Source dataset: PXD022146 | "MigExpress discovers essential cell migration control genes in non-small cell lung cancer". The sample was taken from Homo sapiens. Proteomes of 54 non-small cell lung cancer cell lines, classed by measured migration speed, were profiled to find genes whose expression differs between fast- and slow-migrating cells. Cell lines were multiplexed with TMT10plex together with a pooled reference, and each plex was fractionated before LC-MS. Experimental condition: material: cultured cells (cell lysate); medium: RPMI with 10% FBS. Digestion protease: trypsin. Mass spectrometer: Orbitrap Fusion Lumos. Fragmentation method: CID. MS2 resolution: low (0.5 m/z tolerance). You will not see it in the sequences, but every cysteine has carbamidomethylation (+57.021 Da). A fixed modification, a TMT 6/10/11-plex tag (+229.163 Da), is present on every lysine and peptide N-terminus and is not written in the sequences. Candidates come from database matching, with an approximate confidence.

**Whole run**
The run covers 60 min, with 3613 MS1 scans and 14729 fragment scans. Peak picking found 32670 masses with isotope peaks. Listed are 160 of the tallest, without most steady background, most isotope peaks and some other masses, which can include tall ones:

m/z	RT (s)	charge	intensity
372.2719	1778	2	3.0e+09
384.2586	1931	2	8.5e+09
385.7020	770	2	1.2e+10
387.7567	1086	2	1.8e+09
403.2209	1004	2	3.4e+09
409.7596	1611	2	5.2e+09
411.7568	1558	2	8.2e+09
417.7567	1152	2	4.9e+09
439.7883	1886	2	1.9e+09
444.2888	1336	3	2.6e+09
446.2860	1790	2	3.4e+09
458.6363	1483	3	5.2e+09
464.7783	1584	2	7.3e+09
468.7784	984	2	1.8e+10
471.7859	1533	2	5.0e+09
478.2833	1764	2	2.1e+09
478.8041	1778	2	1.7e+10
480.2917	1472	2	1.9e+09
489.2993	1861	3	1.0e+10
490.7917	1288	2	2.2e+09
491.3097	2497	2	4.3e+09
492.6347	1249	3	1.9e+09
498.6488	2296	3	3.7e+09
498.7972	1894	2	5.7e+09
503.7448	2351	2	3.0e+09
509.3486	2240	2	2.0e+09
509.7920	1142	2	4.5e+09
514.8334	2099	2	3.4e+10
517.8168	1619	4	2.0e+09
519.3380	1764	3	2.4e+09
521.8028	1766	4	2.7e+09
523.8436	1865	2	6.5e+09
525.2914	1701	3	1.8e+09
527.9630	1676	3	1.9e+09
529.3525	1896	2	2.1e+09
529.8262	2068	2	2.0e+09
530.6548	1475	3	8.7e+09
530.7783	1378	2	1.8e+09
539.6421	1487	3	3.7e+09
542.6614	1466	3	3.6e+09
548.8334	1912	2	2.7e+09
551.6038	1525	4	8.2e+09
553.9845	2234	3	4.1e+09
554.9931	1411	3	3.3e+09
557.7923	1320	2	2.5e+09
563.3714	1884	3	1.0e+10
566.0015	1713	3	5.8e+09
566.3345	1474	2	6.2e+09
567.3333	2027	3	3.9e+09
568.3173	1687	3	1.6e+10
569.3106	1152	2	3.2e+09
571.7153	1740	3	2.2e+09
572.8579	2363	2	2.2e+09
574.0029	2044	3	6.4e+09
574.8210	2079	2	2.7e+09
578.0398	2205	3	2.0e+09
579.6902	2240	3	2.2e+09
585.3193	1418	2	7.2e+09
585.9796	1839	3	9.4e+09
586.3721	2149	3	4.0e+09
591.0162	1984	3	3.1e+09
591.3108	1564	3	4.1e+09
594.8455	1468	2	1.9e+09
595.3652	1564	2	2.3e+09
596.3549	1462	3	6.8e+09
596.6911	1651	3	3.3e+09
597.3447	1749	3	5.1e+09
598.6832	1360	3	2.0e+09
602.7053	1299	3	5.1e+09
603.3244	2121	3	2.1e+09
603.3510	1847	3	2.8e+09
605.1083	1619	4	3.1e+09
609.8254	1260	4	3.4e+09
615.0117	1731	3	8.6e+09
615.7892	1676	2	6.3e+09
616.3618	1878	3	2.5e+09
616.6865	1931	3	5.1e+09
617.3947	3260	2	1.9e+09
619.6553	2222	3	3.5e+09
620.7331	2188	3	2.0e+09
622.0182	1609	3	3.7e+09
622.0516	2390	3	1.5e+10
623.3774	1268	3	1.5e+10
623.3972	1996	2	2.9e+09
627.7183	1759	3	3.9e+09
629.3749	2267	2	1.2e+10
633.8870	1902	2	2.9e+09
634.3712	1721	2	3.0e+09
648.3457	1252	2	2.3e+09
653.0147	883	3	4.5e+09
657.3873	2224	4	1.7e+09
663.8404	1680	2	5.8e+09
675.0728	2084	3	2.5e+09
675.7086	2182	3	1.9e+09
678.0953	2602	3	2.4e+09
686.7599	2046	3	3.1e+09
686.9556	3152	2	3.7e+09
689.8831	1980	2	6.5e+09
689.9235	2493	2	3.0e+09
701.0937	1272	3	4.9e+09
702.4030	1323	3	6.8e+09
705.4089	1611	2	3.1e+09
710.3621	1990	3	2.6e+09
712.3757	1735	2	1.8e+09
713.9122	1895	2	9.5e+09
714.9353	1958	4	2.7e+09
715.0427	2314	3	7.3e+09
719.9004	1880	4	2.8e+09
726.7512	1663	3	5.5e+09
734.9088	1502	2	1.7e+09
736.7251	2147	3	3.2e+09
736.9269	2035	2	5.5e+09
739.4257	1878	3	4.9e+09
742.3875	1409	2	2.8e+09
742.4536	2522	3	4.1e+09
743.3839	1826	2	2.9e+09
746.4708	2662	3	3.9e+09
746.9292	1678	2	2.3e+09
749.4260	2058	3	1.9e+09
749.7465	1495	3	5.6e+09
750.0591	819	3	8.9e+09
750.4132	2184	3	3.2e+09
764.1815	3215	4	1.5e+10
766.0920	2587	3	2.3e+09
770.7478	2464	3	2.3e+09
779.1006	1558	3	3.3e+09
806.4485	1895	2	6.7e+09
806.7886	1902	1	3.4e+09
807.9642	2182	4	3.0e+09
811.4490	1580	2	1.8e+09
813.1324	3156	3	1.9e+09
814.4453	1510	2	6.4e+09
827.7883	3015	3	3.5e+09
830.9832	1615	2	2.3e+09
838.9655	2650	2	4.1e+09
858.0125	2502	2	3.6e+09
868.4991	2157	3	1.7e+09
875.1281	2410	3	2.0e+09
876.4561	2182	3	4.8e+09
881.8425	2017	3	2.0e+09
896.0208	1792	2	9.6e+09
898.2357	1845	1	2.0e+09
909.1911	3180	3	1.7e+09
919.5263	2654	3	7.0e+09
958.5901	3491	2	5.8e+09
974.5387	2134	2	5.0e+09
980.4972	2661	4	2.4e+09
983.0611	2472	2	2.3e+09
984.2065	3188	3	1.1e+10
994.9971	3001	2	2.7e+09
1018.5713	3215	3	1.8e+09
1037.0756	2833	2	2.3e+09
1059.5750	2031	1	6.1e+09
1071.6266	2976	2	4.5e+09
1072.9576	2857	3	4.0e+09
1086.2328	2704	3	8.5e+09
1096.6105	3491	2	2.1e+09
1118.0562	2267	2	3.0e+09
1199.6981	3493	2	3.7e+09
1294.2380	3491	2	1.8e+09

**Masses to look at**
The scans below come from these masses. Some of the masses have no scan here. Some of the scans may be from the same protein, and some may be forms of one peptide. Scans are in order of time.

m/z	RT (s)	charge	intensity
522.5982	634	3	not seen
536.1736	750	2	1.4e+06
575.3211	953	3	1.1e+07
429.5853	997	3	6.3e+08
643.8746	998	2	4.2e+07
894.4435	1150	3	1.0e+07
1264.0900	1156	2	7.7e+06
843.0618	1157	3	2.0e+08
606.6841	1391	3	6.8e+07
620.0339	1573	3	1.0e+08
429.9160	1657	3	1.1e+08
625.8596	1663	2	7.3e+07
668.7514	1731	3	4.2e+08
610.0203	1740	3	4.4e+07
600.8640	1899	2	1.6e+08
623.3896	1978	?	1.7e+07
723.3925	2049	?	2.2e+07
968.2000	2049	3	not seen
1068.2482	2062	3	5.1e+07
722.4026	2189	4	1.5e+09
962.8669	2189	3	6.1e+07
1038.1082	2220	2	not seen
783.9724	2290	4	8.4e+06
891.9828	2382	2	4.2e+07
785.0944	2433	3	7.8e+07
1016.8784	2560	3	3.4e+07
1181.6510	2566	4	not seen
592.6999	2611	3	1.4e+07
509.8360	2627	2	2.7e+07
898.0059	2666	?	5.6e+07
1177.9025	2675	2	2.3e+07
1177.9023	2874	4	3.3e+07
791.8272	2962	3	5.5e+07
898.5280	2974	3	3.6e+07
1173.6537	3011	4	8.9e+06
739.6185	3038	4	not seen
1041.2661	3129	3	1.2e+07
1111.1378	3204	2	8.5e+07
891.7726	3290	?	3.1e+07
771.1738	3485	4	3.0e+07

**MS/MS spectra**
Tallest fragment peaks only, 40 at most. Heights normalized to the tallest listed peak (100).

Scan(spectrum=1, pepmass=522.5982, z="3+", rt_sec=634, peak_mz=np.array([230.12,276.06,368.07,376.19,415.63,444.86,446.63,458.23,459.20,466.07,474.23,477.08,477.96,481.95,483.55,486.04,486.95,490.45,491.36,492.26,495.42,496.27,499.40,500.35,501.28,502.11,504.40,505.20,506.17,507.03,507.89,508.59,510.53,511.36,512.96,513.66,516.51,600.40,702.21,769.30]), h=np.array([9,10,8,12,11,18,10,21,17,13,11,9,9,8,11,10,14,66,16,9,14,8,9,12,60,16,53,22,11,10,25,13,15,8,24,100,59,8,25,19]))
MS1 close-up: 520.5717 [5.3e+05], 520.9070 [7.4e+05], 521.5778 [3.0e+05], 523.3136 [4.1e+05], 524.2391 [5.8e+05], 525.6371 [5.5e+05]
Assignments: no ion series assigned
Top hit: none found

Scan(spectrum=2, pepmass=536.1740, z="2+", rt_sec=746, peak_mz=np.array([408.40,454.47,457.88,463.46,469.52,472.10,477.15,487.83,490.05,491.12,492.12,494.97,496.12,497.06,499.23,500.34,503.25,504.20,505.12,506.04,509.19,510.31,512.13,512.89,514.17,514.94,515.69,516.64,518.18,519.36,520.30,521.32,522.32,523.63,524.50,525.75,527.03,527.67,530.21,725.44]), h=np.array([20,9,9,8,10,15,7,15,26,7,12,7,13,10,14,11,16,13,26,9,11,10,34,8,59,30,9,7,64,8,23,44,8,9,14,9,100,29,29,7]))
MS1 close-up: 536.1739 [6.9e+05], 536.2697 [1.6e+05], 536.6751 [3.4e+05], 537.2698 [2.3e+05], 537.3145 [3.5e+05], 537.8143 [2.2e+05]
Assignments: no ion series assigned
Top hit: none found

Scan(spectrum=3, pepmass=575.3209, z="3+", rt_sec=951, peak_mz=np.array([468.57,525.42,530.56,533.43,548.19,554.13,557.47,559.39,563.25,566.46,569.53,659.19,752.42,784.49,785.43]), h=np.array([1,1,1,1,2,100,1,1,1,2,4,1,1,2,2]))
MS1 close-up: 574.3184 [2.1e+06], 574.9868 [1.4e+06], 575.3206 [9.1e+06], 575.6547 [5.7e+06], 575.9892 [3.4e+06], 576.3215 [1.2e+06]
Assignments: {"prec-H2O^3": 569.53}
Top hit: TQAEEM[Oxidation]LSGKR - 90%

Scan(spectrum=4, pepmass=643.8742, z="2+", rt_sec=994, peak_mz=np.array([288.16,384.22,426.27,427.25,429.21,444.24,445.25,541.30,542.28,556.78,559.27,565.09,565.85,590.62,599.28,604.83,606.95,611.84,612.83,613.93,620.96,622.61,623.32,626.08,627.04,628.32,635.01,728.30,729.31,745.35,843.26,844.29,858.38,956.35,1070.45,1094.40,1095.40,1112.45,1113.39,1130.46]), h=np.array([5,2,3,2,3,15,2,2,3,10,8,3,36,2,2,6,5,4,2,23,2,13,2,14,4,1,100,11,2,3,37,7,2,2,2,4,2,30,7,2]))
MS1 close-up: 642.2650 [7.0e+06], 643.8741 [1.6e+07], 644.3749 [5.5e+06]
Assignments: {"y3": 444.24, "y4": 559.27, "y6": 745.35, "b2": 429.21, "b4": 599.28, "b6": 843.26, "b8": 1112.45, "b8^2": 556.78, "y3-H2O": 426.27, "y4-H2O": 541.30, "b5 or y6-NH3": 728.30, "prec-H2O^2": 635.01, "y3+i": 445.25, "b6+i": 844.29, "b8+i": 1113.39}
Top hit: AQLGEDIRR - 99%

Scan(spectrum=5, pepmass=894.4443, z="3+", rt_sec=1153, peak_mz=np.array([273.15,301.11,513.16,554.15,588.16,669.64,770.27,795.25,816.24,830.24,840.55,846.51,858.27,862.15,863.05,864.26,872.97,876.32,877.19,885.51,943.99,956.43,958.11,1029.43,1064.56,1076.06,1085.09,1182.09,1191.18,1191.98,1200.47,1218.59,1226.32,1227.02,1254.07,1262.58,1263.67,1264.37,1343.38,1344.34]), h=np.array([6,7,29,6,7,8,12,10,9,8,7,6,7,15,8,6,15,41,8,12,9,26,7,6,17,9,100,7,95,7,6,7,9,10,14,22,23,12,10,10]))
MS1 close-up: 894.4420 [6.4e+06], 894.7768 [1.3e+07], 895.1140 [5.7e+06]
Assignments: {"y6": 554.15, "y9": 795.25, "y10": 958.11, "y11": 1029.43, "y14": 1343.38, "y21^2": 956.43, "y24^2": 1085.09, "y26^2": 1191.18, "b1": 301.11, "b3": 513.16, "b6": 770.27, "b17^2": 862.15, "b18^2": 943.99, "b21^2": 1064.56, "b25^2": 1218.59, "b26^2": 1254.07, "y24-H2O^2": 1076.06, "a1": 273.15, "y14+i": 1344.34}
Top hit: APDSGLPSGGGGRPGCAYPGSPGPGAR - 90%

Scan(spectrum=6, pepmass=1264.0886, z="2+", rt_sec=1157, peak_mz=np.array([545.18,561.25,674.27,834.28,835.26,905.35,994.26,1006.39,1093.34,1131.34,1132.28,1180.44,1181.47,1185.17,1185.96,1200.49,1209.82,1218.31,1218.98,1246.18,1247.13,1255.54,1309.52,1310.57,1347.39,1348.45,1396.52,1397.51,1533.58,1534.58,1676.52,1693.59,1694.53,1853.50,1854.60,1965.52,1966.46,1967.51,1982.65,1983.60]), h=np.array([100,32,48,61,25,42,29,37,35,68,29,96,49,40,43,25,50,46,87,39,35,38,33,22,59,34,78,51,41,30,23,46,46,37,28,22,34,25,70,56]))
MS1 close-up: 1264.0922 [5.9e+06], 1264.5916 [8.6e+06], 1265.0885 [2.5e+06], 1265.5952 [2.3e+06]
Assignments: {"y3": 561.25, "y5": 834.28, "y6": 905.35, "y7": 1006.39, "y8": 1093.34, "y9": 1180.44, "y10": 1309.52, "y11": 1396.52, "y12": 1533.58, "y13": 1693.59, "y15": 1982.65, "b3": 545.18, "b6": 994.26, "b7": 1131.34, "b8": 1218.31, "b9": 1347.39, "y15-NH3": 1965.52, "b8-H2O": 1200.49, "y4 or b4": 674.27, "y13-NH3 or b13-NH3": 1676.52, "b14 or y14": 1853.50, "y5+i": 835.26, "b7+i": 1132.28, "y9+i": 1181.47, "y10+i": 1310.57, "b9+i": 1348.45, "y11+i": 1397.51, "y12+i": 1534.58, "y13+i": 1694.53, "y15+i": 1983.60}
Top hit: SLDECCHSESSTACLNAK - 99%

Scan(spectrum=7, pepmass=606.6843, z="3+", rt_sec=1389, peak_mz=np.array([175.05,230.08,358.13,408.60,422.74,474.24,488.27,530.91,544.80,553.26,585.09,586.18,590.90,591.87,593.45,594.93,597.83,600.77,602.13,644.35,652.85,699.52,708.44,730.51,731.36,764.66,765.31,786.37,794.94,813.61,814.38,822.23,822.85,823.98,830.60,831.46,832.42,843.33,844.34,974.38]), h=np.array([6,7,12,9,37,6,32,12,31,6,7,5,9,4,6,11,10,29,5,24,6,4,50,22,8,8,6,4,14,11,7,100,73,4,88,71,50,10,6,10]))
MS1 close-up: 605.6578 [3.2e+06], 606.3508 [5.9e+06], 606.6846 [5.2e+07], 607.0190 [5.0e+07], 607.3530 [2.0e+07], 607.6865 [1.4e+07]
Assignments: {"y1": 175.05, "y5": 602.13, "y7": 843.33, "y8": 974.38, "b1": 358.13, "b5^2": 544.80, "b7^2": 644.35, "b8^2": 708.44, "b9^2": 764.66, "b10^2": 822.23, "b8-H2O^2": 699.52, "b10-H2O^2": 813.61, "prec-H2O^3": 600.77}
Top hit: QKEMLQAQLDR - 99%

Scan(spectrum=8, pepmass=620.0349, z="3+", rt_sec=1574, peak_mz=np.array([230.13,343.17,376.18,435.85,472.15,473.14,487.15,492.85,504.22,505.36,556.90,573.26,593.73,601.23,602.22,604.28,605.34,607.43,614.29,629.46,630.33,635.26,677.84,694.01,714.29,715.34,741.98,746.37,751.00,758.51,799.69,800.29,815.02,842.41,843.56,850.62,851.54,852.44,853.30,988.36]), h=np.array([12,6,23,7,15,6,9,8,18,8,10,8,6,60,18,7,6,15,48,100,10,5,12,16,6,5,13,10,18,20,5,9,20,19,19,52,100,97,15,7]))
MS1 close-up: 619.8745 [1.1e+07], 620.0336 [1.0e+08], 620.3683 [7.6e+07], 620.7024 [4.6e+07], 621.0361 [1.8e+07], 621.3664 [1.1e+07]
Assignments: {"y1": 376.18, "y2": 504.22, "y4": 746.37, "y6": 988.36, "y8^2": 629.46, "y9^2": 694.01, "y10^2": 758.51, "b1": 343.17, "b2": 472.15, "b3": 601.23, "b4": 714.29, "b5^2": 435.85, "b6^2": 492.85, "b7^2": 556.90, "b9^2": 677.84, "b10^2": 741.98, "y2-NH3": 487.15, "prec-H2O^3": 614.29, "b2+i": 473.14, "y2+i": 505.36, "b3+i": 602.22}
Top hit: LEELRNQELQK - 99%

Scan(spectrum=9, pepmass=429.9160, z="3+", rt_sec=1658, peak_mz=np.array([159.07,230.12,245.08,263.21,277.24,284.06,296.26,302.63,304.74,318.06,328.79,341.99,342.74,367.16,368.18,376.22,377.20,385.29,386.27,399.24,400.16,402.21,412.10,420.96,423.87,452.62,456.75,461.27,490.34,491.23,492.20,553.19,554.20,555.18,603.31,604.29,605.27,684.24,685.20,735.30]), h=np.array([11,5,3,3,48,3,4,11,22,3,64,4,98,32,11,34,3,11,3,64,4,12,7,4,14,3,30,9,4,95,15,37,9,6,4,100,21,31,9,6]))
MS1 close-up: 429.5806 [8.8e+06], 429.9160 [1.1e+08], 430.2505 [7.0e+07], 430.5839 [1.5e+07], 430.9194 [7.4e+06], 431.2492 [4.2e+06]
Assignments: {"y1": 376.22, "y3": 603.31, "y3^2": 302.63, "y6^2": 461.27, "b1": 367.16, "b3^2": 263.21, "b6^2": 456.75, "prec-H2O^3": 423.87, "b1+i": 368.18, "y1+i": 377.20}
Top hit: HSACNLK - 95%

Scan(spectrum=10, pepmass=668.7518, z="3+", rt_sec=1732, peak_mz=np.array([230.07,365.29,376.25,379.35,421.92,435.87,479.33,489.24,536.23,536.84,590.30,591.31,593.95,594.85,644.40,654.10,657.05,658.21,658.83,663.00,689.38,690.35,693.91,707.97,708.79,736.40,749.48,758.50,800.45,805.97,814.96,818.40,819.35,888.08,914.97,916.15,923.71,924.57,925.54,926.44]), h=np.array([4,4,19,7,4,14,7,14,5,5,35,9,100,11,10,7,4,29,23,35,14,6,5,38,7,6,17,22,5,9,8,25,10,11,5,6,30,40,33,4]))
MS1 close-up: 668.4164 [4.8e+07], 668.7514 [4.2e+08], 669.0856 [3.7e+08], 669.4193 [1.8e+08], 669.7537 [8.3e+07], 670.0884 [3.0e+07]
Assignments: {"y1": 376.25, "y2": 489.24, "y3": 590.30, "y4": 689.38, "y5": 818.40, "b2": 644.40, "b3^2": 379.35, "b4^2": 435.87, "b5^2": 479.33, "b6^2": 536.23, "b7^2": 593.95, "b8^2": 658.21, "b9^2": 707.97, "b10^2": 758.50, "b11^2": 814.96, "y5-H2O": 800.45, "b10-H2O^2": 749.48, "b11-H2O^2": 805.97, "prec-H2O^3": 663.00, "y3+i": 591.31, "y4+i": 690.35, "y5+i": 819.35}
Top hit: GKLLSNDEVTIK - 99%

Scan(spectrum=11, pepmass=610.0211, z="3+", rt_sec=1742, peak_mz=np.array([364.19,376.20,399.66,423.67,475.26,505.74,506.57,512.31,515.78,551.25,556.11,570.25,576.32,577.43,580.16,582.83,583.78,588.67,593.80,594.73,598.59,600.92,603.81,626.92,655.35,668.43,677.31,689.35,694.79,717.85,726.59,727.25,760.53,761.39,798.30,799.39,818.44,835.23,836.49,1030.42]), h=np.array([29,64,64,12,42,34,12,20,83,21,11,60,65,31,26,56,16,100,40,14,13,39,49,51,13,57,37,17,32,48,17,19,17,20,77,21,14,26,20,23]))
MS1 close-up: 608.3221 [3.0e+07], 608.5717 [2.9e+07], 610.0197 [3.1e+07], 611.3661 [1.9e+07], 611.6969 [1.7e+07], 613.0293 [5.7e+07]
Assignments: {"y1": 376.20, "y2": 475.26, "y3": 576.32, "y4": 689.35, "y5": 818.44, "y7": 1030.42, "y7^2": 515.78, "y8^2": 551.25, "b3": 580.16, "b4^2": 364.19, "b5": 798.30, "b5^2": 399.66, "b7^2": 505.74, "b8^2": 570.25, "b9^2": 626.92, "b10^2": 677.31, "b11^2": 726.59, "b10-H2O^2": 668.43, "y3+i": 577.43, "b5+i": 799.39}
Top hit: VNHFAPDELTVK - 99%

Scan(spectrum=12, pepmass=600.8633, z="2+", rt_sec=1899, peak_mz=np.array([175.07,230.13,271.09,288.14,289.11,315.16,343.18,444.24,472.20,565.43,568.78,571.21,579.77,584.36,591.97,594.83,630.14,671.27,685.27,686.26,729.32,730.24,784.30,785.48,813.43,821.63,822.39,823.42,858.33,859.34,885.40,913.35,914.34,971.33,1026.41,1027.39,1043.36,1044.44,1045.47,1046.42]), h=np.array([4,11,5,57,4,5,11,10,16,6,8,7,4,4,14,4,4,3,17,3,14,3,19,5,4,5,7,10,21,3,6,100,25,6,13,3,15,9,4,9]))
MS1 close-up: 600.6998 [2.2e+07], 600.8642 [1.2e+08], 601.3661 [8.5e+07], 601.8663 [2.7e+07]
Assignments: {"y1": 175.07, "y2": 288.14, "y5": 630.14, "y6": 729.32, "y7": 858.33, "b1": 343.18, "b2": 472.20, "b3": 571.21, "b4": 685.27, "b5": 784.30, "b6": 913.35, "b7": 1026.41, "y2-NH3": 271.09, "a1": 315.16, "a2": 444.24, "a6": 885.40, "prec-H2O^2": 591.97, "b4+i": 686.26, "y6+i": 730.24, "b5+i": 785.48, "y7+i": 859.34, "b6+i": 914.34, "b7+i": 1027.39}
Top hit: IEVNVELR - 99%

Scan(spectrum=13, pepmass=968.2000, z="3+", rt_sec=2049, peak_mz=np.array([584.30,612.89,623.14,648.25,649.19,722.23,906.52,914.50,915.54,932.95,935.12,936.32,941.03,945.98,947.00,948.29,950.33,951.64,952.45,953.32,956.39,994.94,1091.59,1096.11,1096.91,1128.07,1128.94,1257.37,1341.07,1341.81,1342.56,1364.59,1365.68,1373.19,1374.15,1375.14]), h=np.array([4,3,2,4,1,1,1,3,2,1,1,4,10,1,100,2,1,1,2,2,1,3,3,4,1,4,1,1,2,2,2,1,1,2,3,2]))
Assignments: no ion series assigned
Top hit: no confident match

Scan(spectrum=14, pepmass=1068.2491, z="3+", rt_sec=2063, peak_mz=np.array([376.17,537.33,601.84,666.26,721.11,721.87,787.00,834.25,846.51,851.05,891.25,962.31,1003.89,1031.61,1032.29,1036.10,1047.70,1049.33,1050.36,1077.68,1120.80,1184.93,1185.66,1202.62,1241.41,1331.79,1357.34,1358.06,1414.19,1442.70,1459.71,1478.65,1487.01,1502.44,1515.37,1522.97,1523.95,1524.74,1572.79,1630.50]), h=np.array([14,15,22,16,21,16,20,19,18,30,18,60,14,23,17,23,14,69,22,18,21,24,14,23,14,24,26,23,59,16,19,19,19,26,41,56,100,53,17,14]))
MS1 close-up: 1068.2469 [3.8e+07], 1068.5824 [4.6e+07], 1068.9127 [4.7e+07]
Assignments: {"y1": 376.17, "y3": 846.51, "y5^2": 537.33, "y6": 1202.62, "y6^2": 601.84, "y7": 1331.79, "y7^2": 666.26, "y8": 1459.71, "y9": 1572.79, "y9^2": 787.00, "y10^2": 851.05, "y14^2": 1077.68, "y17^2": 1184.93, "y18^2": 1241.41, "b4": 721.11, "b5": 834.25, "b6": 891.25, "b7": 962.31, "b8": 1049.33, "b12": 1502.44, "b13": 1630.50, "b20^2": 1358.06, "b21^2": 1414.19, "y8-NH3": 1442.70, "b8-NH3": 1032.29, "b8+i": 1050.36}
Top hit: NCGCLGASPNLEQLQEENLKLK - 99%

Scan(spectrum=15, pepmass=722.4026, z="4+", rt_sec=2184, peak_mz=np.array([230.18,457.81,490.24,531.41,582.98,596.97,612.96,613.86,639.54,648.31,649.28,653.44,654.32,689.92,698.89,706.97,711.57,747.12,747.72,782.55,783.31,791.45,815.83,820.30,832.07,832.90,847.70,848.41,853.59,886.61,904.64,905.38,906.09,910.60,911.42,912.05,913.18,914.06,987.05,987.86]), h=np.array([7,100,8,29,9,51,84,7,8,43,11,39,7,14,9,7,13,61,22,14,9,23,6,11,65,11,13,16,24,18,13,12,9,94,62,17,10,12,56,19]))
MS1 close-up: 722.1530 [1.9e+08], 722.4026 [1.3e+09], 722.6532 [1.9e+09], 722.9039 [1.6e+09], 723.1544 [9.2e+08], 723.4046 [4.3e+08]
Assignments: {"y3": 490.24, "y5": 648.31, "y7": 820.30, "y10^2": 612.96, "y12^2": 698.89, "y14^2": 791.45, "y15^2": 848.41, "y17^2": 987.05, "y19^3": 815.83, "y20^3": 853.59, "b4^2": 457.81, "b5^2": 531.41, "b6^2": 596.97, "b7^2": 653.44, "b11^2": 832.07, "b16^3": 747.12, "y16-H2O^2": 904.64, "a4": 886.61, "b14^3 or y12-H2O^2": 689.92, "b3-NH3 or y14-H2O^2": 782.55, "y5+i": 649.28}
Top hit: VIKDFMIQGGDFTRGDGTGGK - 99%

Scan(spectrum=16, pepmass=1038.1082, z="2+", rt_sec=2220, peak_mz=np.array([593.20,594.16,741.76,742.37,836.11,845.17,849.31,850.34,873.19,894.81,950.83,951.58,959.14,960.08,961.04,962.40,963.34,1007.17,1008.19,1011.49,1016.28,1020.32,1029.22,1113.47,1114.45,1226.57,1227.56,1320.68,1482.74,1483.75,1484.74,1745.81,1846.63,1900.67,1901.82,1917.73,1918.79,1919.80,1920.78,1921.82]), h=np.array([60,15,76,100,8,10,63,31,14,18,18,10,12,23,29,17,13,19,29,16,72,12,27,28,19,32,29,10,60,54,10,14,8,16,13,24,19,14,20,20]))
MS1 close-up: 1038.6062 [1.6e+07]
Assignments: {"y7": 849.31, "y8": 962.40, "y10": 1482.74, "y10^2": 742.37, "y12^2": 873.19, "b3": 593.20, "b5": 1113.47, "b6": 1226.57, "prec-H2O^2": 1029.22, "b3+i": 594.16, "y7+i": 850.34, "y8+i": 963.34, "b5+i": 1114.45, "b6+i": 1227.56, "y10+i": 1483.75}
Top hit: TFDYKIPYTTVLR - 99%

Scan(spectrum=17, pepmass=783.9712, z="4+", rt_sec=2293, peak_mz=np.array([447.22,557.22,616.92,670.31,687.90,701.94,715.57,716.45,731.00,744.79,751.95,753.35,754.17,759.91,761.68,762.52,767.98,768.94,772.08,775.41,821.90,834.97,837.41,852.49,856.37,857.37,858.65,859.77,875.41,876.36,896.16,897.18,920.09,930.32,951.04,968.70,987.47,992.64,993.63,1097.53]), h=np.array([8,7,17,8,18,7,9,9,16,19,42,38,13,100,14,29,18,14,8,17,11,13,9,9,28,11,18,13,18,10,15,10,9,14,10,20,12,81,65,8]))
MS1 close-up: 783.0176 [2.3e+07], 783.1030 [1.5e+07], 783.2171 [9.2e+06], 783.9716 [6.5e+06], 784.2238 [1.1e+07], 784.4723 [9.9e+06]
Assignments: {"y2": 447.22, "y6": 875.41, "y7^2": 616.92, "y9^2": 731.00, "y14^3": 759.91, "b3": 557.22, "b4": 670.31, "b6": 856.37, "b11^2": 837.41, "b13^2": 951.04, "b14^3": 753.35, "b16^3": 834.97, "b19^3": 920.09, "b17^3 or y6-NH3": 858.65, "b6+i": 857.37, "y6+i": 876.36}
Top hit: DVIIADCGKIEVEKPFAIAK - 99%

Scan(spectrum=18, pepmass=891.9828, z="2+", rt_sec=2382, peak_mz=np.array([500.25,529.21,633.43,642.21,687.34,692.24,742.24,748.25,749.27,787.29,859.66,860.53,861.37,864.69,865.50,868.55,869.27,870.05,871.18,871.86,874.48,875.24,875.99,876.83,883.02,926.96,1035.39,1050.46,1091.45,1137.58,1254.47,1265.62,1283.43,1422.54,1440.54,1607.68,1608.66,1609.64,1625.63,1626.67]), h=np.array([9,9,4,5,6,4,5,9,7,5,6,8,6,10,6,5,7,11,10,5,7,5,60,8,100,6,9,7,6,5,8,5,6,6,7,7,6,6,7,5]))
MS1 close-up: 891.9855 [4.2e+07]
Assignments: {"b5-H2O": 787.29, "y5 or b4": 748.25, "y8 or b7": 1035.39, "prec-H2O^2": 883.02}
Top hit: ELEFGMVPSGMK - 55%

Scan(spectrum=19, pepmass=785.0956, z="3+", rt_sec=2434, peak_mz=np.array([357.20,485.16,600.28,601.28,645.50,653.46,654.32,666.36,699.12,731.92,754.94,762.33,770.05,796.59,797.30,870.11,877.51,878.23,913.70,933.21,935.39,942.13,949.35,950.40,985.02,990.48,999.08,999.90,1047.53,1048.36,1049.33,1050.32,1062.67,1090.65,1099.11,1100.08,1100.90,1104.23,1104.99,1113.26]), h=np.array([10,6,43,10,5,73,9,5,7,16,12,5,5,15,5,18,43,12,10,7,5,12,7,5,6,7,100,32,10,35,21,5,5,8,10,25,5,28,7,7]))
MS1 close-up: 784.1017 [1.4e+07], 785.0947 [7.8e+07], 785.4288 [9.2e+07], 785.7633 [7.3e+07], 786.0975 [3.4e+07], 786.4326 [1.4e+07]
Assignments: no ion series assigned
Top hit: unknown

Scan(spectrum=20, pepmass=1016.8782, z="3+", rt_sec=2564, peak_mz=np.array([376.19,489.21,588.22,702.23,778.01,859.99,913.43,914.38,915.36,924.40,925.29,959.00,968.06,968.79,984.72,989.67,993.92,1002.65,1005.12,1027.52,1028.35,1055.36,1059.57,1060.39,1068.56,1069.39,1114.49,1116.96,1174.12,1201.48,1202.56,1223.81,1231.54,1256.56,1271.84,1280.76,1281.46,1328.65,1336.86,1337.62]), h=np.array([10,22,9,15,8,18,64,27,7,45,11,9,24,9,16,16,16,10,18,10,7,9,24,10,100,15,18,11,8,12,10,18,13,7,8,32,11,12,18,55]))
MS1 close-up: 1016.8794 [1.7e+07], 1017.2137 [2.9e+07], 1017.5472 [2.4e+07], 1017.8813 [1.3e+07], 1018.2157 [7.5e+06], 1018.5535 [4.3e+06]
Assignments: {"y1": 376.19, "y2": 489.21, "y3": 588.22, "y6": 913.43, "y7": 1027.52, "y8": 1114.49, "y9": 1201.48, "b7": 1055.36, "b13^2": 859.99, "b14^2": 924.40, "b15^2": 968.06, "b17^2": 1068.56, "b18^2": 1116.96, "b19^2": 1174.12, "b20^2": 1231.54, "b21^2": 1280.76, "b22^2": 1337.62, "b15-H2O^2": 959.00, "b17-H2O^2": 1059.57, "y4 or b10^2": 702.23, "b22-NH3^2 or b22-H2O^2": 1328.65, "y6+i": 914.38, "y7+i": 1028.35, "y9+i": 1202.56}
Top hit: LVHSLFESIM[Oxidation]STQESSNPNNVLK - 99%

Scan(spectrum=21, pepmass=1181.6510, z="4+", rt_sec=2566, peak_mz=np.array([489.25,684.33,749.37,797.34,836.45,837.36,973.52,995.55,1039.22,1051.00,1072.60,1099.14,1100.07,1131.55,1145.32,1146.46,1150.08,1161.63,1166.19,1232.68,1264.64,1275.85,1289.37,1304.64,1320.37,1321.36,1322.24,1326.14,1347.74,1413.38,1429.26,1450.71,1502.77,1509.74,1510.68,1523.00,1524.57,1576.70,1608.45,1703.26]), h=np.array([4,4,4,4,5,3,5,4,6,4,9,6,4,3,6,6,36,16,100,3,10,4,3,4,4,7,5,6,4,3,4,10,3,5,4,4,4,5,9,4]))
Assignments: {"y2": 489.25, "y4": 749.37, "y5": 836.45, "y6": 973.52, "y17^2": 1099.14, "y22^2": 1502.77, "y24^3": 1072.60, "b5": 684.33, "b6": 797.34, "b8": 995.55, "b13": 1509.74, "b16^2": 1039.22, "b20^2": 1264.64, "b21^2": 1321.36, "y27-H2O^3": 1166.19, "y5+i": 837.36, "b13+i": 1510.68}
Top hit: GVQGIIVVNTEGIPIKSTM[Oxidation]DNPTTTQYASLM[Oxidation]HSFILK - 90%

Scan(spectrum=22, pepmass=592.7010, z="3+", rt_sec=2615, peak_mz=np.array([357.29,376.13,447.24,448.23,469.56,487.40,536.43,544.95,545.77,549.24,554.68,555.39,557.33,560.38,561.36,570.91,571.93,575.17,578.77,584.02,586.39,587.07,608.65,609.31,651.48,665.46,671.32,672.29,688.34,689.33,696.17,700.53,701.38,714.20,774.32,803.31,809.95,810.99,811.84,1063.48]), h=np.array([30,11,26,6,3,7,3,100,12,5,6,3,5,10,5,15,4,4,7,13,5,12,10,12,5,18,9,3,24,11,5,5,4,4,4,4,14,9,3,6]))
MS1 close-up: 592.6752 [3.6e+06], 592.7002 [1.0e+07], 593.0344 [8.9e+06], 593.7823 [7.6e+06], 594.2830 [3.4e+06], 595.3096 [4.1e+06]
Assignments: {"y1": 376.13, "y2": 447.24, "y3": 560.38, "y4": 688.34, "y5": 803.31, "y7": 1063.48, "b4^2": 357.29, "b6^2": 487.40, "b7^2": 544.95, "b8^2": 609.31, "b9^2": 665.46, "y4-NH3": 671.32, "y2+i": 448.23, "y4-NH3+i": 672.29, "y4+i": 689.33}
Top hit: VRLDFLDQLAK - 99%

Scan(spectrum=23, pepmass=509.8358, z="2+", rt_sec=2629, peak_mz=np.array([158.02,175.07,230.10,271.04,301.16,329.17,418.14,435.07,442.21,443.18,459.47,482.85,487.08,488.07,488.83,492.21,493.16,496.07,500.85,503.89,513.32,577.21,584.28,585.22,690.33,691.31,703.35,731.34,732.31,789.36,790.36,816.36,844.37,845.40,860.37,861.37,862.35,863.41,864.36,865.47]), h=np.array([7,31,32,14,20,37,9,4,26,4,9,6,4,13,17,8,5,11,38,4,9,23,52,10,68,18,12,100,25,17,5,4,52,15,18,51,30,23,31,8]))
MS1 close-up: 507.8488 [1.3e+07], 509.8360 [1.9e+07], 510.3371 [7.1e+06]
Assignments: {"y1": 175.07, "y3": 435.07, "y5": 577.21, "y6": 690.33, "b1": 329.17, "b2": 442.21, "b3": 513.32, "b4": 584.28, "b5": 731.34, "b6": 844.37, "y1-NH3": 158.02, "y2-NH3": 271.04, "y3-NH3": 418.14, "a1": 301.16, "a5": 703.35, "a6": 816.36, "prec-H2O^2": 500.85, "b2+i": 443.18, "b4+i": 585.22, "y6+i": 691.31, "b5+i": 732.31, "b6+i": 845.40}
Top hit: VLAAFLR - 50% or VIAAFIR - 50%

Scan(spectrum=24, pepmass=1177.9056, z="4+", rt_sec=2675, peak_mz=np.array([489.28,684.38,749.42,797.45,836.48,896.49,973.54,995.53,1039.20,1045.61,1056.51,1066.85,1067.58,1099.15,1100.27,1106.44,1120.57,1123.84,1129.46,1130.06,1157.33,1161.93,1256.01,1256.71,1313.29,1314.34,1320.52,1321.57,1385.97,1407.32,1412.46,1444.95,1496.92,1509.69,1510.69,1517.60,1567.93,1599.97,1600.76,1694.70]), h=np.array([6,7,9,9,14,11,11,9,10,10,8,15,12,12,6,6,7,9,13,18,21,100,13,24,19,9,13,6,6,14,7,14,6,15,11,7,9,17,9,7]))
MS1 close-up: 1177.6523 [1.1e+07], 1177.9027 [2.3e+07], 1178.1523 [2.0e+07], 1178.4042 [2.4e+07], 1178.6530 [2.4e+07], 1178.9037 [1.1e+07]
Assignments: {"y2": 489.28, "y4": 749.42, "y5": 836.48, "y6": 973.54, "y7": 1120.57, "y17^2": 1099.15, "y24^2": 1599.97, "y24^3": 1066.85, "y26^3": 1123.84, "b5": 684.38, "b6": 797.45, "b7": 896.49, "b8": 995.53, "b13": 1509.69, "b16^2": 1039.20, "b20^2": 1256.71, "b21^2": 1313.29, "b23^2": 1412.46, "b28^2": 1694.70, "b35^3": 1407.32, "b36^3": 1444.95, "y9 or b33^3": 1320.52, "b13+i": 1510.69}
Top hit: GVQGIIVVNTEGIPIKSTMDNPTTTQYASLM[Oxidation]HSFILK picked at isotope +1 - 85%

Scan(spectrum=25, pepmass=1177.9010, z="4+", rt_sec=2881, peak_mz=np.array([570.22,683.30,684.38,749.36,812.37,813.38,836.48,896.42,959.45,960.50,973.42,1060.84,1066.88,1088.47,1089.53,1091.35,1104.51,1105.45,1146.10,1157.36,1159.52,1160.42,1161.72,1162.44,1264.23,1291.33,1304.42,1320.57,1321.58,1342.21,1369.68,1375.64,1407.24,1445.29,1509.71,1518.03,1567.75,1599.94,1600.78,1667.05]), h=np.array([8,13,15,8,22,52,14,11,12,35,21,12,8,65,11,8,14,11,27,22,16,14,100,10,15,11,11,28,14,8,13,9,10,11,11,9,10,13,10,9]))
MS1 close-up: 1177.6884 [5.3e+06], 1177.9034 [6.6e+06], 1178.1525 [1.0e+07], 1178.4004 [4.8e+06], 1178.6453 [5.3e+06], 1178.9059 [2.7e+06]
Assignments: {"y4": 749.36, "y5": 836.48, "y6": 973.42, "y7": 1104.51, "y10": 1375.64, "y24^2": 1599.94, "y24^3": 1066.88, "y32^3": 1342.21, "b5": 684.38, "b7": 896.42, "b13": 1509.71, "b20^2": 1264.23, "b22^2": 1369.68, "b27^2": 1667.05, "b32^3": 1291.33, "b33^3": 1320.57, "b35^3": 1407.24, "y17^2 or b9-H2O": 1091.35, "y31^3 or y9": 1304.42, "y7+i": 1105.45}
Top hit: GVQGIIVVNTEGIPIKSTM[Oxidation]DNPTTTQYASLMHSFILK picked at isotope +1 - 65% or GVQGIIVVNTEGIPIKSTM[Oxidation]DN[Deamidated]PTTTQYASLMHSFILK - 15%

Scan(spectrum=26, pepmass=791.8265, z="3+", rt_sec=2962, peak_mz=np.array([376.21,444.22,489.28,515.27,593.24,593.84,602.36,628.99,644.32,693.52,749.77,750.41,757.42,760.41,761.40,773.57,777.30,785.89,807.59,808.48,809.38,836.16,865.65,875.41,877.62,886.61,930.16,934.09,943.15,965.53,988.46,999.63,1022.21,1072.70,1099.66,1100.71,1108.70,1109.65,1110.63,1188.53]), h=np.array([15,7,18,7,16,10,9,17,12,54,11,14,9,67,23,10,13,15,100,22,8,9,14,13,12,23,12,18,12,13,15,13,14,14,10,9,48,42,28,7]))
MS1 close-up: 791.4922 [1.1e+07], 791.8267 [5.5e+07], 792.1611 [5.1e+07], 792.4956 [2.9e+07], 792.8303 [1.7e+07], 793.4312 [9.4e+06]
Assignments: {"y1": 376.21, "y2": 489.28, "y3": 602.36, "y5": 760.41, "y6": 875.41, "y7": 988.46, "y9": 1188.53, "y10^2": 773.57, "y12^2": 865.65, "y13^2": 930.16, "y14^2": 965.53, "y15^2": 1022.21, "b2": 444.22, "b3": 515.27, "b4": 644.32, "b5": 757.42, "b7^2": 593.24, "b8^2": 628.99, "b9^2": 693.52, "b10^2": 750.41, "b11^2": 807.59, "b12^2": 836.16, "b13^2": 886.61, "b14^2": 943.15, "b15^2": 999.63, "b13-H2O^2": 877.62, "b14-H2O^2": 934.09, "prec-H2O^3": 785.89, "y5+i": 761.40}
Top hit: TLAEIAKAELDGTILK - 99%

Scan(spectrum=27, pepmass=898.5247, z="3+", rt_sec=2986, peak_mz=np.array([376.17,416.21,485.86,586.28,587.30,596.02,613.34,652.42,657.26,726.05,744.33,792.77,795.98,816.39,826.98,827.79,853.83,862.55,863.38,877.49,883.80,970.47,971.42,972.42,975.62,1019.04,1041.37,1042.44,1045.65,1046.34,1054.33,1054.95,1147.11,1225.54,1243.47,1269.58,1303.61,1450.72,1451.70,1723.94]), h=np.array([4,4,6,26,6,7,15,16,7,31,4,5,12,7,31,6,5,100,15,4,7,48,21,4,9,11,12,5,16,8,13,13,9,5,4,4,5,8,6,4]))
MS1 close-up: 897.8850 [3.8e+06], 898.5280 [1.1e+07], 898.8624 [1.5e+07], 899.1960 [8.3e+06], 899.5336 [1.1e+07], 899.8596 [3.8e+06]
Assignments: {"y1": 376.17, "y3": 586.28, "y4": 657.26, "y5": 744.33, "y7": 970.47, "y7^2": 485.86, "y8": 1041.37, "y9": 1243.47, "b3^2": 416.21, "b6^2": 596.02, "b7": 1303.61, "b7^2": 652.42, "b8": 1450.72, "b8^2": 726.05, "b9^2": 826.98, "b10": 1723.94, "b10^2": 862.55, "b12^2": 975.62, "b13^2": 1019.04, "b14^2": 1054.95, "y9-H2O": 1225.54, "y9-H2O^2": 613.34, "b14-H2O^2 or y16-NH3^2": 1045.65, "y7+i": 971.42, "y8+i": 1042.44, "b8+i": 1451.70}
Top hit: KEDLVFIFW[Oxidation]APESAPLK - 90%

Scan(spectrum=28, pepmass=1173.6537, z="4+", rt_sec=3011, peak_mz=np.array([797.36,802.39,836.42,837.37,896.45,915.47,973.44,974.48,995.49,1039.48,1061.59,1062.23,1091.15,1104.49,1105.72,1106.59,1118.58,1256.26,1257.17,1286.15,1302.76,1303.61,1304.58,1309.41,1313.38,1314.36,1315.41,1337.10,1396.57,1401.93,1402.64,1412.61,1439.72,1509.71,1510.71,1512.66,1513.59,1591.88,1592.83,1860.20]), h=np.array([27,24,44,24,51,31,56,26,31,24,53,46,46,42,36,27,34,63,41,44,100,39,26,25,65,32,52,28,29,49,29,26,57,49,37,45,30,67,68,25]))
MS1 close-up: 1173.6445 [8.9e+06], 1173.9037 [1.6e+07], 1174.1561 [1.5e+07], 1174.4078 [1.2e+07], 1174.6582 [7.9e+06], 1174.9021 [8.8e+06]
Compared with scan 21, the neutral mass is about 31.99 Da lighter. Shared peaks include that scan's b6, b8, b13, b16^2, y5 and y6. Moved by the same mass, divided by the ion's charge: that scan's y24^3 to 1061.59.
Assignments: {"y5": 836.42, "y6": 973.44, "y7": 1104.49, "y17^2": 1091.15, "y24^2": 1591.88, "y24^3": 1061.59, "b6": 797.36, "b7": 896.45, "b8": 995.49, "b12": 1396.57, "b13": 1509.71, "b16^2": 1039.48, "b20^2": 1256.26, "b21^2": 1313.38, "b23^2": 1412.61, "b31^2": 1860.20, "b32^3": 1286.15, "b35^3": 1401.93, "y5+i": 837.37, "y6+i": 974.48, "b13+i": 1510.71}
Top hit: GVQGIIVVNTEGIPIKSTMDNPTTTQYASLMHSFILK - 99%

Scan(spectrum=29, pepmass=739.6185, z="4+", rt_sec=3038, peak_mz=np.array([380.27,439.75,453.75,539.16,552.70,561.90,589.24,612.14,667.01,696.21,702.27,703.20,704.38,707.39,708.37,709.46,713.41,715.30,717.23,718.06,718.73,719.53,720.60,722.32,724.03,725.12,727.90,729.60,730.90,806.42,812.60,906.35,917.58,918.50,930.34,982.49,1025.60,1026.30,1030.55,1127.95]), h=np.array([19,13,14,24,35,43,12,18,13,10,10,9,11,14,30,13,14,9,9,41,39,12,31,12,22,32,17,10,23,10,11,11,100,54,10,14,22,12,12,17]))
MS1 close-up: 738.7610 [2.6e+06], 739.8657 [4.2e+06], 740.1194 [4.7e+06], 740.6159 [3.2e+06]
Assignments: {"y4": 589.24, "y7": 930.34, "y13^2": 812.60, "y15^2": 917.58, "y15^3": 612.14, "y16^2": 982.49, "y17^2": 1025.60, "b3": 539.16, "b5^2": 380.27, "b6": 906.35, "b8^2": 561.90, "b10^2": 667.01, "b11^2": 717.23, "b11-H2O^2": 708.37, "y5 or b4": 702.27, "y19^2 or b18^2": 1127.95}
Top hit: DGHYGFSEPLTFCSVVDLINHYR - 99%

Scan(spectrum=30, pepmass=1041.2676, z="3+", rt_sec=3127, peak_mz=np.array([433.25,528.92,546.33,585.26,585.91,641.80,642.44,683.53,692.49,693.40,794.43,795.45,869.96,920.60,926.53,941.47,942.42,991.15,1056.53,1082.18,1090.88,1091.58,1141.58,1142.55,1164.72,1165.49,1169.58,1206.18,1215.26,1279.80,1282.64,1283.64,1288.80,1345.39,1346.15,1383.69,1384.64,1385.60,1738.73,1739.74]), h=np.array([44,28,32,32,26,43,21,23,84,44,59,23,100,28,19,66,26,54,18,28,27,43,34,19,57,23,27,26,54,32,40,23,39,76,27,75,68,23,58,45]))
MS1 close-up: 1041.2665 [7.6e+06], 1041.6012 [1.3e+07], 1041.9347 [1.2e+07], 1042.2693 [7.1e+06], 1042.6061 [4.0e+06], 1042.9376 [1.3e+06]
Assignments: {"y2": 433.25, "y3": 546.33, "y4": 693.40, "y5": 794.43, "y6": 941.47, "y8": 1141.58, "y10": 1384.64, "y13": 1738.73, "y14^2": 920.60, "b8": 1056.53, "b8^2": 528.92, "b9": 1169.58, "b9^2": 585.26, "b10": 1282.64, "b10^2": 641.80, "b11": 1383.69, "b11^2": 692.49, "b16^2": 991.15, "b18^2": 1091.58, "b19^2": 1164.72, "b20^2": 1215.26, "b21^2": 1288.80, "b22^2": 1345.39, "b18-H2O^2": 1082.18, "b20-H2O^2": 1206.18, "b21-H2O^2": 1279.80, "y13^2 or b14^2": 869.96, "b15^2 or b7-NH3": 926.53, "y5+i": 795.45, "y6+i": 942.42, "y8+i": 1142.55, "b10+i": 1283.64, "y10+i": 1385.60, "y13+i": 1739.74}
Top hit: RVTNVGSLLLTPQENESLFTFLGK - 99%

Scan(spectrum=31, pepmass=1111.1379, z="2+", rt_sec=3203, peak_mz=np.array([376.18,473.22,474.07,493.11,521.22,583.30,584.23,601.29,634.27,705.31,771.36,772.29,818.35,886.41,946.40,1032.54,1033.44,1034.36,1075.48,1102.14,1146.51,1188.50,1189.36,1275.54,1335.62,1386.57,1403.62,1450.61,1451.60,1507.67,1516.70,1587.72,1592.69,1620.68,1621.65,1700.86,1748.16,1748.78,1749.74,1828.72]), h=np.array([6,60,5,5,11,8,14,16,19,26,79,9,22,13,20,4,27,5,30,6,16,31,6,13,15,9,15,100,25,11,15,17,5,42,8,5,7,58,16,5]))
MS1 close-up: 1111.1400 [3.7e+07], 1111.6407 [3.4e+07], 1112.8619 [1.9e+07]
Assignments: {"y1": 376.18, "y2": 473.22, "y3": 601.29, "y5": 771.36, "y6": 886.41, "y7": 1033.44, "y8": 1146.51, "y9": 1275.54, "y10": 1403.62, "y11": 1516.70, "y12": 1587.72, "y13": 1700.86, "b3": 521.22, "b4": 634.27, "b5": 705.31, "b6": 818.35, "b7": 946.40, "b8": 1075.48, "b9": 1188.50, "b10": 1335.62, "b11": 1450.61, "b12": 1507.67, "b13": 1620.68, "b14": 1748.78, "y3-H2O": 583.30, "y3-NH3": 584.23, "y10-NH3": 1386.57, "a3": 493.11, "a13": 1592.69, "prec-H2O^2": 1102.14, "y2+i": 474.07, "y5+i": 772.29, "y7+i": 1034.36, "b9+i": 1189.36, "b11+i": 1451.60, "b13+i": 1621.65, "b14+i": 1749.74}
Top hit: YGALALQEIFDGIQPK - 99%

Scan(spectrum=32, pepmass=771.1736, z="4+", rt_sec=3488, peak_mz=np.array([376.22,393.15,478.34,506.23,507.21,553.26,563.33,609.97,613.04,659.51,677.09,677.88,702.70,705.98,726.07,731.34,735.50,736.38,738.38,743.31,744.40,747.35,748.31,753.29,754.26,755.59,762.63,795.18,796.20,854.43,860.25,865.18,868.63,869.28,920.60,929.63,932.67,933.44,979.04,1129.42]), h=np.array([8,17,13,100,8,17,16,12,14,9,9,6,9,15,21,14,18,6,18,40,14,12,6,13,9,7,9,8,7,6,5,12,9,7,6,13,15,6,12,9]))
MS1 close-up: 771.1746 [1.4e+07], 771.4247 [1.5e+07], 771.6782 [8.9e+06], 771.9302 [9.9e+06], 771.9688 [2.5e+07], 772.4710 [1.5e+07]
Assignments: {"y1": 376.22, "y5": 929.63, "y12^2": 868.63, "b1": 393.15, "b6": 920.60, "b11^2": 747.35, "y4-H2O": 755.59, "y7^2 or b9^2": 609.97, "y8^2 or y3-NH3": 659.51, "y10^2 or b11-H2O^2": 738.38, "y13^2 or b15^2": 932.67}
Top hit: YDLLVSNAIQFLASVCERPHYK - 99%

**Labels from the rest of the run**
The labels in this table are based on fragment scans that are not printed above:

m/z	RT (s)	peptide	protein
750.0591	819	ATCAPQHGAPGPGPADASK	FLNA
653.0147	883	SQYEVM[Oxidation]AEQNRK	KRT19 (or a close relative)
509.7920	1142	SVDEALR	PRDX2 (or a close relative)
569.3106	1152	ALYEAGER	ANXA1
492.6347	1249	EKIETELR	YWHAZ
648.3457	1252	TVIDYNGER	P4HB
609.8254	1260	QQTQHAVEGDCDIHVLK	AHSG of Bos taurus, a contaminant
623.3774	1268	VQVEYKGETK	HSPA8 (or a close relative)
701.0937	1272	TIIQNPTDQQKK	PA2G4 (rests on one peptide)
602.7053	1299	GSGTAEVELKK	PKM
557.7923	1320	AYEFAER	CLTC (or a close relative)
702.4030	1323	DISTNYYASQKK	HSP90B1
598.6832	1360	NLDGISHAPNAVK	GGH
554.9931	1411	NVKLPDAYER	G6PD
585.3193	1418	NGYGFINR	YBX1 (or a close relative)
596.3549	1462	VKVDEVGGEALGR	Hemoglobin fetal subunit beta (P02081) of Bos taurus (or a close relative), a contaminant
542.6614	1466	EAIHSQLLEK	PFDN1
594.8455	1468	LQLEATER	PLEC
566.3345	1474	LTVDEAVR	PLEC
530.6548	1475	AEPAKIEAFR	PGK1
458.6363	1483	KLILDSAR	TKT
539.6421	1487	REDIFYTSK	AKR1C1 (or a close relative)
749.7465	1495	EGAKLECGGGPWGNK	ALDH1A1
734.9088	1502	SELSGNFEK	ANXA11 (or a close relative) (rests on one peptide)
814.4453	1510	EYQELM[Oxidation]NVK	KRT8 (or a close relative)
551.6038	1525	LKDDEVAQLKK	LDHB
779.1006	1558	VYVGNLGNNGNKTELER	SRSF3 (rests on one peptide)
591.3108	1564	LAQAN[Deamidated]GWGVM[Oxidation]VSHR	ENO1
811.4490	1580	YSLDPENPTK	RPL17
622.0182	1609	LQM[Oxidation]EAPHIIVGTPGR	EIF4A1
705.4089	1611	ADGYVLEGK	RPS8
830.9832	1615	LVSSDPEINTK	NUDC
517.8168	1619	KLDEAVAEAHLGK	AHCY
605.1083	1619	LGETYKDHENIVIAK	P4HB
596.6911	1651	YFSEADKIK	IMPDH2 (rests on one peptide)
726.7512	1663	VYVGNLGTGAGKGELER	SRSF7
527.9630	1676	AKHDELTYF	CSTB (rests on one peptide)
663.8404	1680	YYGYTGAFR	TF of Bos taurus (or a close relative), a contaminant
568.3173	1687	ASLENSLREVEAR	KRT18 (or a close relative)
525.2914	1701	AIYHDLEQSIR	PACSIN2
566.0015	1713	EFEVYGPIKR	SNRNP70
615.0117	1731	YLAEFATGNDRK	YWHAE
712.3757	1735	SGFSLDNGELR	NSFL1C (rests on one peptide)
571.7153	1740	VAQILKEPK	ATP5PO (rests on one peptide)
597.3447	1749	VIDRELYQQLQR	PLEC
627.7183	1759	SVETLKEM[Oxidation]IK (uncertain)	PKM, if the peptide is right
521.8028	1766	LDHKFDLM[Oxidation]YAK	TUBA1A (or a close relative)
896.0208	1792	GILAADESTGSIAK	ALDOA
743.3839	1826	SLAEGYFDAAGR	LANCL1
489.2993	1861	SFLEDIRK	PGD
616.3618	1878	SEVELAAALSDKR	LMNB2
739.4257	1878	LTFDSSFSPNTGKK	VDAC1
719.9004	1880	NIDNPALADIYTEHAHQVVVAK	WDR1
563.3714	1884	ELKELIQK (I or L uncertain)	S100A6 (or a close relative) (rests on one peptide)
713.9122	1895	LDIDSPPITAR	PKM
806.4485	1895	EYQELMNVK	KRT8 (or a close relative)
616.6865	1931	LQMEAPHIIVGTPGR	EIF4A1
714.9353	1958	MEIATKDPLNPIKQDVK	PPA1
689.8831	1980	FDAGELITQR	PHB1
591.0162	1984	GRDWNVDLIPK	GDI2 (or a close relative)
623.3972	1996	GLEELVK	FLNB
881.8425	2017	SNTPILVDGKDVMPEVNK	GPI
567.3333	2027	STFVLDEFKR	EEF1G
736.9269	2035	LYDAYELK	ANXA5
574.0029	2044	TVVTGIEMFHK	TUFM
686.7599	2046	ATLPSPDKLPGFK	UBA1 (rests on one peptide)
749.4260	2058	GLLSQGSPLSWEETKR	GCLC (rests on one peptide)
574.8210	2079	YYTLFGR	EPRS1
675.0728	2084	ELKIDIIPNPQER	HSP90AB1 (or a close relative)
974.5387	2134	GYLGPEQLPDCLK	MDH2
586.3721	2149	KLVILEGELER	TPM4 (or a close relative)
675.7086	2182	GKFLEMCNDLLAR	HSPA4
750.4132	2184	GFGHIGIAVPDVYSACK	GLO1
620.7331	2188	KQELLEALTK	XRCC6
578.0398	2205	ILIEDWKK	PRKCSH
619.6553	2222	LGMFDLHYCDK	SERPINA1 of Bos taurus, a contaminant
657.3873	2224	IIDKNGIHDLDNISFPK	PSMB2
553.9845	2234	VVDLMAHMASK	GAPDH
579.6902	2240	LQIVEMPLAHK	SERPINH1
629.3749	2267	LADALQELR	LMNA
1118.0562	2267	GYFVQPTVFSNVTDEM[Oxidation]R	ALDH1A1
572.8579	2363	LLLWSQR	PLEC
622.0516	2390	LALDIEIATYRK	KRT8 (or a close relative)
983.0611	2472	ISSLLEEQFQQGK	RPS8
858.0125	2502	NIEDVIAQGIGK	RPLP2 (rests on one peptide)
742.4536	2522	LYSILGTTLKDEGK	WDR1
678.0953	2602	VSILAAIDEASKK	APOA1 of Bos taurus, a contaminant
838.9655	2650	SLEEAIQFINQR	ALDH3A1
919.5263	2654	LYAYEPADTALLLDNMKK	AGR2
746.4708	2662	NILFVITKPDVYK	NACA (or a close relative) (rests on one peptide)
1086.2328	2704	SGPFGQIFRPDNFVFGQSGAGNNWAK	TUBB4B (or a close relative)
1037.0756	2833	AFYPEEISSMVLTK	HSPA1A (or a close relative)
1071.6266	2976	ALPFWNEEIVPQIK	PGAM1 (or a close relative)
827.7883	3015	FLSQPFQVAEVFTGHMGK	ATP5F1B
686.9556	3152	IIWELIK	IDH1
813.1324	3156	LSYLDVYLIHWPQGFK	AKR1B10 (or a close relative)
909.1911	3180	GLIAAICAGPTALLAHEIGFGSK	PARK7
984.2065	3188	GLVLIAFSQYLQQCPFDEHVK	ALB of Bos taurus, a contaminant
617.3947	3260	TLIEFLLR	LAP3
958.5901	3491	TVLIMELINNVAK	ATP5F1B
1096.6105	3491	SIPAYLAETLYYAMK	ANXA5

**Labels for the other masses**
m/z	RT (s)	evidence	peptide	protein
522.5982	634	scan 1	no label	-
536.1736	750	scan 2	no label	-
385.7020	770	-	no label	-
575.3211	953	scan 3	TQAEEM[Oxidation]LSGKR	PIK3R2
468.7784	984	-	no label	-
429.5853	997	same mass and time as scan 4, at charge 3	AQLGEDIRR	TFG
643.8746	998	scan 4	AQLGEDIRR	TFG
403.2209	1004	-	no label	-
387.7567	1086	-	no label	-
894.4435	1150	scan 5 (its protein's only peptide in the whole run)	APDSGLPSGGGGRPGCAYPGSPGPGAR	FBXO46 (rests on one peptide)
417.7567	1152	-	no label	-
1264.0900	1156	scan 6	SLDECCHSESSTACLNAK	GC of Bos taurus, a contaminant
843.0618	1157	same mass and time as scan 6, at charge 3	SLDECCHSESSTACLNAK	GC of Bos taurus, a contaminant
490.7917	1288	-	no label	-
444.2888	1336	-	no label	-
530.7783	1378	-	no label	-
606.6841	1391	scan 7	QKEMLQAQLDR	GCN1
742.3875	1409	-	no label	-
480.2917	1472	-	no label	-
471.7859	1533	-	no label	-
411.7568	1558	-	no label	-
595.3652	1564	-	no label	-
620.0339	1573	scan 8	LEELRNQELQK	PSPC1
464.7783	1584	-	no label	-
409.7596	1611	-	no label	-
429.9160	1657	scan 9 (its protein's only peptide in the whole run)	HSACNLK	NLRP13 (rests on one peptide)
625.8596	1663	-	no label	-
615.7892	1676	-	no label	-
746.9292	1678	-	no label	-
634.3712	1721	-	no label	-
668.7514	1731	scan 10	GKLLSNDEVTIK	TFG
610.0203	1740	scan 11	VNHFAPDELTVK	HSPB1
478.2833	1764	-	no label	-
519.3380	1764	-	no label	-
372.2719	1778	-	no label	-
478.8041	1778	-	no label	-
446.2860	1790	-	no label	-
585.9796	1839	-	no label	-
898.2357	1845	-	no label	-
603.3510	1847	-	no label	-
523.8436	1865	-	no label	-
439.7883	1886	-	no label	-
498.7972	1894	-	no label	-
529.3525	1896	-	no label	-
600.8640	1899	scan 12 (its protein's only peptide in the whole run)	IEVNVELR	KPNA2 (rests on one peptide)
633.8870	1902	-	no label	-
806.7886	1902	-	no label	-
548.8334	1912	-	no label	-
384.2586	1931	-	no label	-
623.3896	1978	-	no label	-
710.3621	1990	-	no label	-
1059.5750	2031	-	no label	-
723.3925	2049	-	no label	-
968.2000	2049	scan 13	no label	-
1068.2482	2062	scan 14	NCGCLGASPNLEQLQEENLKLK	RARS1
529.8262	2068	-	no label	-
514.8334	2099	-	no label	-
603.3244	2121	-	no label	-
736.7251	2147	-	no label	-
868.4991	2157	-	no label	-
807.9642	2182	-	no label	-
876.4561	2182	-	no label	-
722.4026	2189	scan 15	VIKDFMIQGGDFTRGDGTGGK	PPIB
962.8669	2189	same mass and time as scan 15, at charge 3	VIKDFMIQGGDFTRGDGTGGK	PPIB
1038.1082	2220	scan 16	TFDYKIPYTTVLR	SSRP1
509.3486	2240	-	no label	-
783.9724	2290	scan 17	DVIIADCGKIEVEKPFAIAK	PPIB
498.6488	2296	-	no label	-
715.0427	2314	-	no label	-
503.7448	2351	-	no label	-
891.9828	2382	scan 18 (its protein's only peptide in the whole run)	ELEFGMVPSGMK (uncertain)	BCL9, if the peptide is right (rests on one peptide)
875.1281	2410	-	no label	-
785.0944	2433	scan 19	no label	-
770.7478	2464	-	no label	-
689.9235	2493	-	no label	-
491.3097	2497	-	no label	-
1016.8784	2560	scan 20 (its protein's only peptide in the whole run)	LVHSLFESIM[Oxidation]STQESSNPNNVLK	PFAS (rests on one peptide)
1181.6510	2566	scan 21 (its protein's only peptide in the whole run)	GVQGIIVVNTEGIPIKSTM[Oxidation]DNPTTTQYASLM[Oxidation]HSFILK	DYNLRB1 (rests on one peptide)
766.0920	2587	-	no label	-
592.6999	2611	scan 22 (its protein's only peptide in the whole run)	VRLDFLDQLAK	KDM5A (rests on one peptide)
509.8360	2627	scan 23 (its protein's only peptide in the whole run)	VLAAFLR (I or L uncertain)	ELF4 (or a close relative) (rests on one peptide)
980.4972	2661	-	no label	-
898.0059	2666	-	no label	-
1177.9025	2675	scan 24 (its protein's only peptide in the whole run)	GVQGIIVVNTEGIPIKSTMDNPTTTQYASLM[Oxidation]HSFILK picked at isotope +1	DYNLRB1 (rests on one peptide)
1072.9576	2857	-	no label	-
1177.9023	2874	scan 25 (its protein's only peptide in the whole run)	GVQGIIVVNTEGIPIKSTM[Oxidation]DNPTTTQYASLMHSFILK picked at isotope +1 (uncertain)	DYNLRB1, if the peptide is right (rests on one peptide)
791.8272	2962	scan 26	TLAEIAKAELDGTILK	PSPC1
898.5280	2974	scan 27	KEDLVFIFW[Oxidation]APESAPLK	CFL1 (or a close relative)
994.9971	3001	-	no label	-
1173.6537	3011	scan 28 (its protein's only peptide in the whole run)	GVQGIIVVNTEGIPIKSTMDNPTTTQYASLMHSFILK	DYNLRB1 (rests on one peptide)
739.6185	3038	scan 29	DGHYGFSEPLTFCSVVDLINHYR	PIK3R2
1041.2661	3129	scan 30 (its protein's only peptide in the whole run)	RVTNVGSLLLTPQENESLFTFLGK	WASL (rests on one peptide)
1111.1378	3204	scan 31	YGALALQEIFDGIQPK	CSE1L
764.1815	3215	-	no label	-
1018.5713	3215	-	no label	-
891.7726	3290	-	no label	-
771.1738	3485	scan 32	YDLLVSNAIQFLASVCERPHYK	CSE1L
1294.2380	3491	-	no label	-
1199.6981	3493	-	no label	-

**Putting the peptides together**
- Scans 3 and 29: 2 peptides of Phosphatidylinositol 3-kinase regulatory subunit beta (PIK3R2, O00459). These scans cover residues 384-406 and 630-640 of its 728 residues.
- Scans 4 and 10: 2 peptides of Protein TFG (TFG, Q92734). These scans cover residues 15-23 and 46-57 of its 400 residues.
- Scans 8 and 26: 2 peptides of Paraspeckle component 1 (PSPC1, Q8WXF1). These scans cover residues 128-143 and 334-344 of its 523 residues.
- Scans 15 and 17: 2 peptides of Peptidyl-prolyl cis-trans isomerase B (PPIB, P23284). These scans cover residues 96-116 and 196-215 of its 216 residues.
- Scans 31 and 32: 2 peptides of Exportin-2 (CSE1L, P55060). These scans cover residues 310-331 and 801-816 of its 971 residues.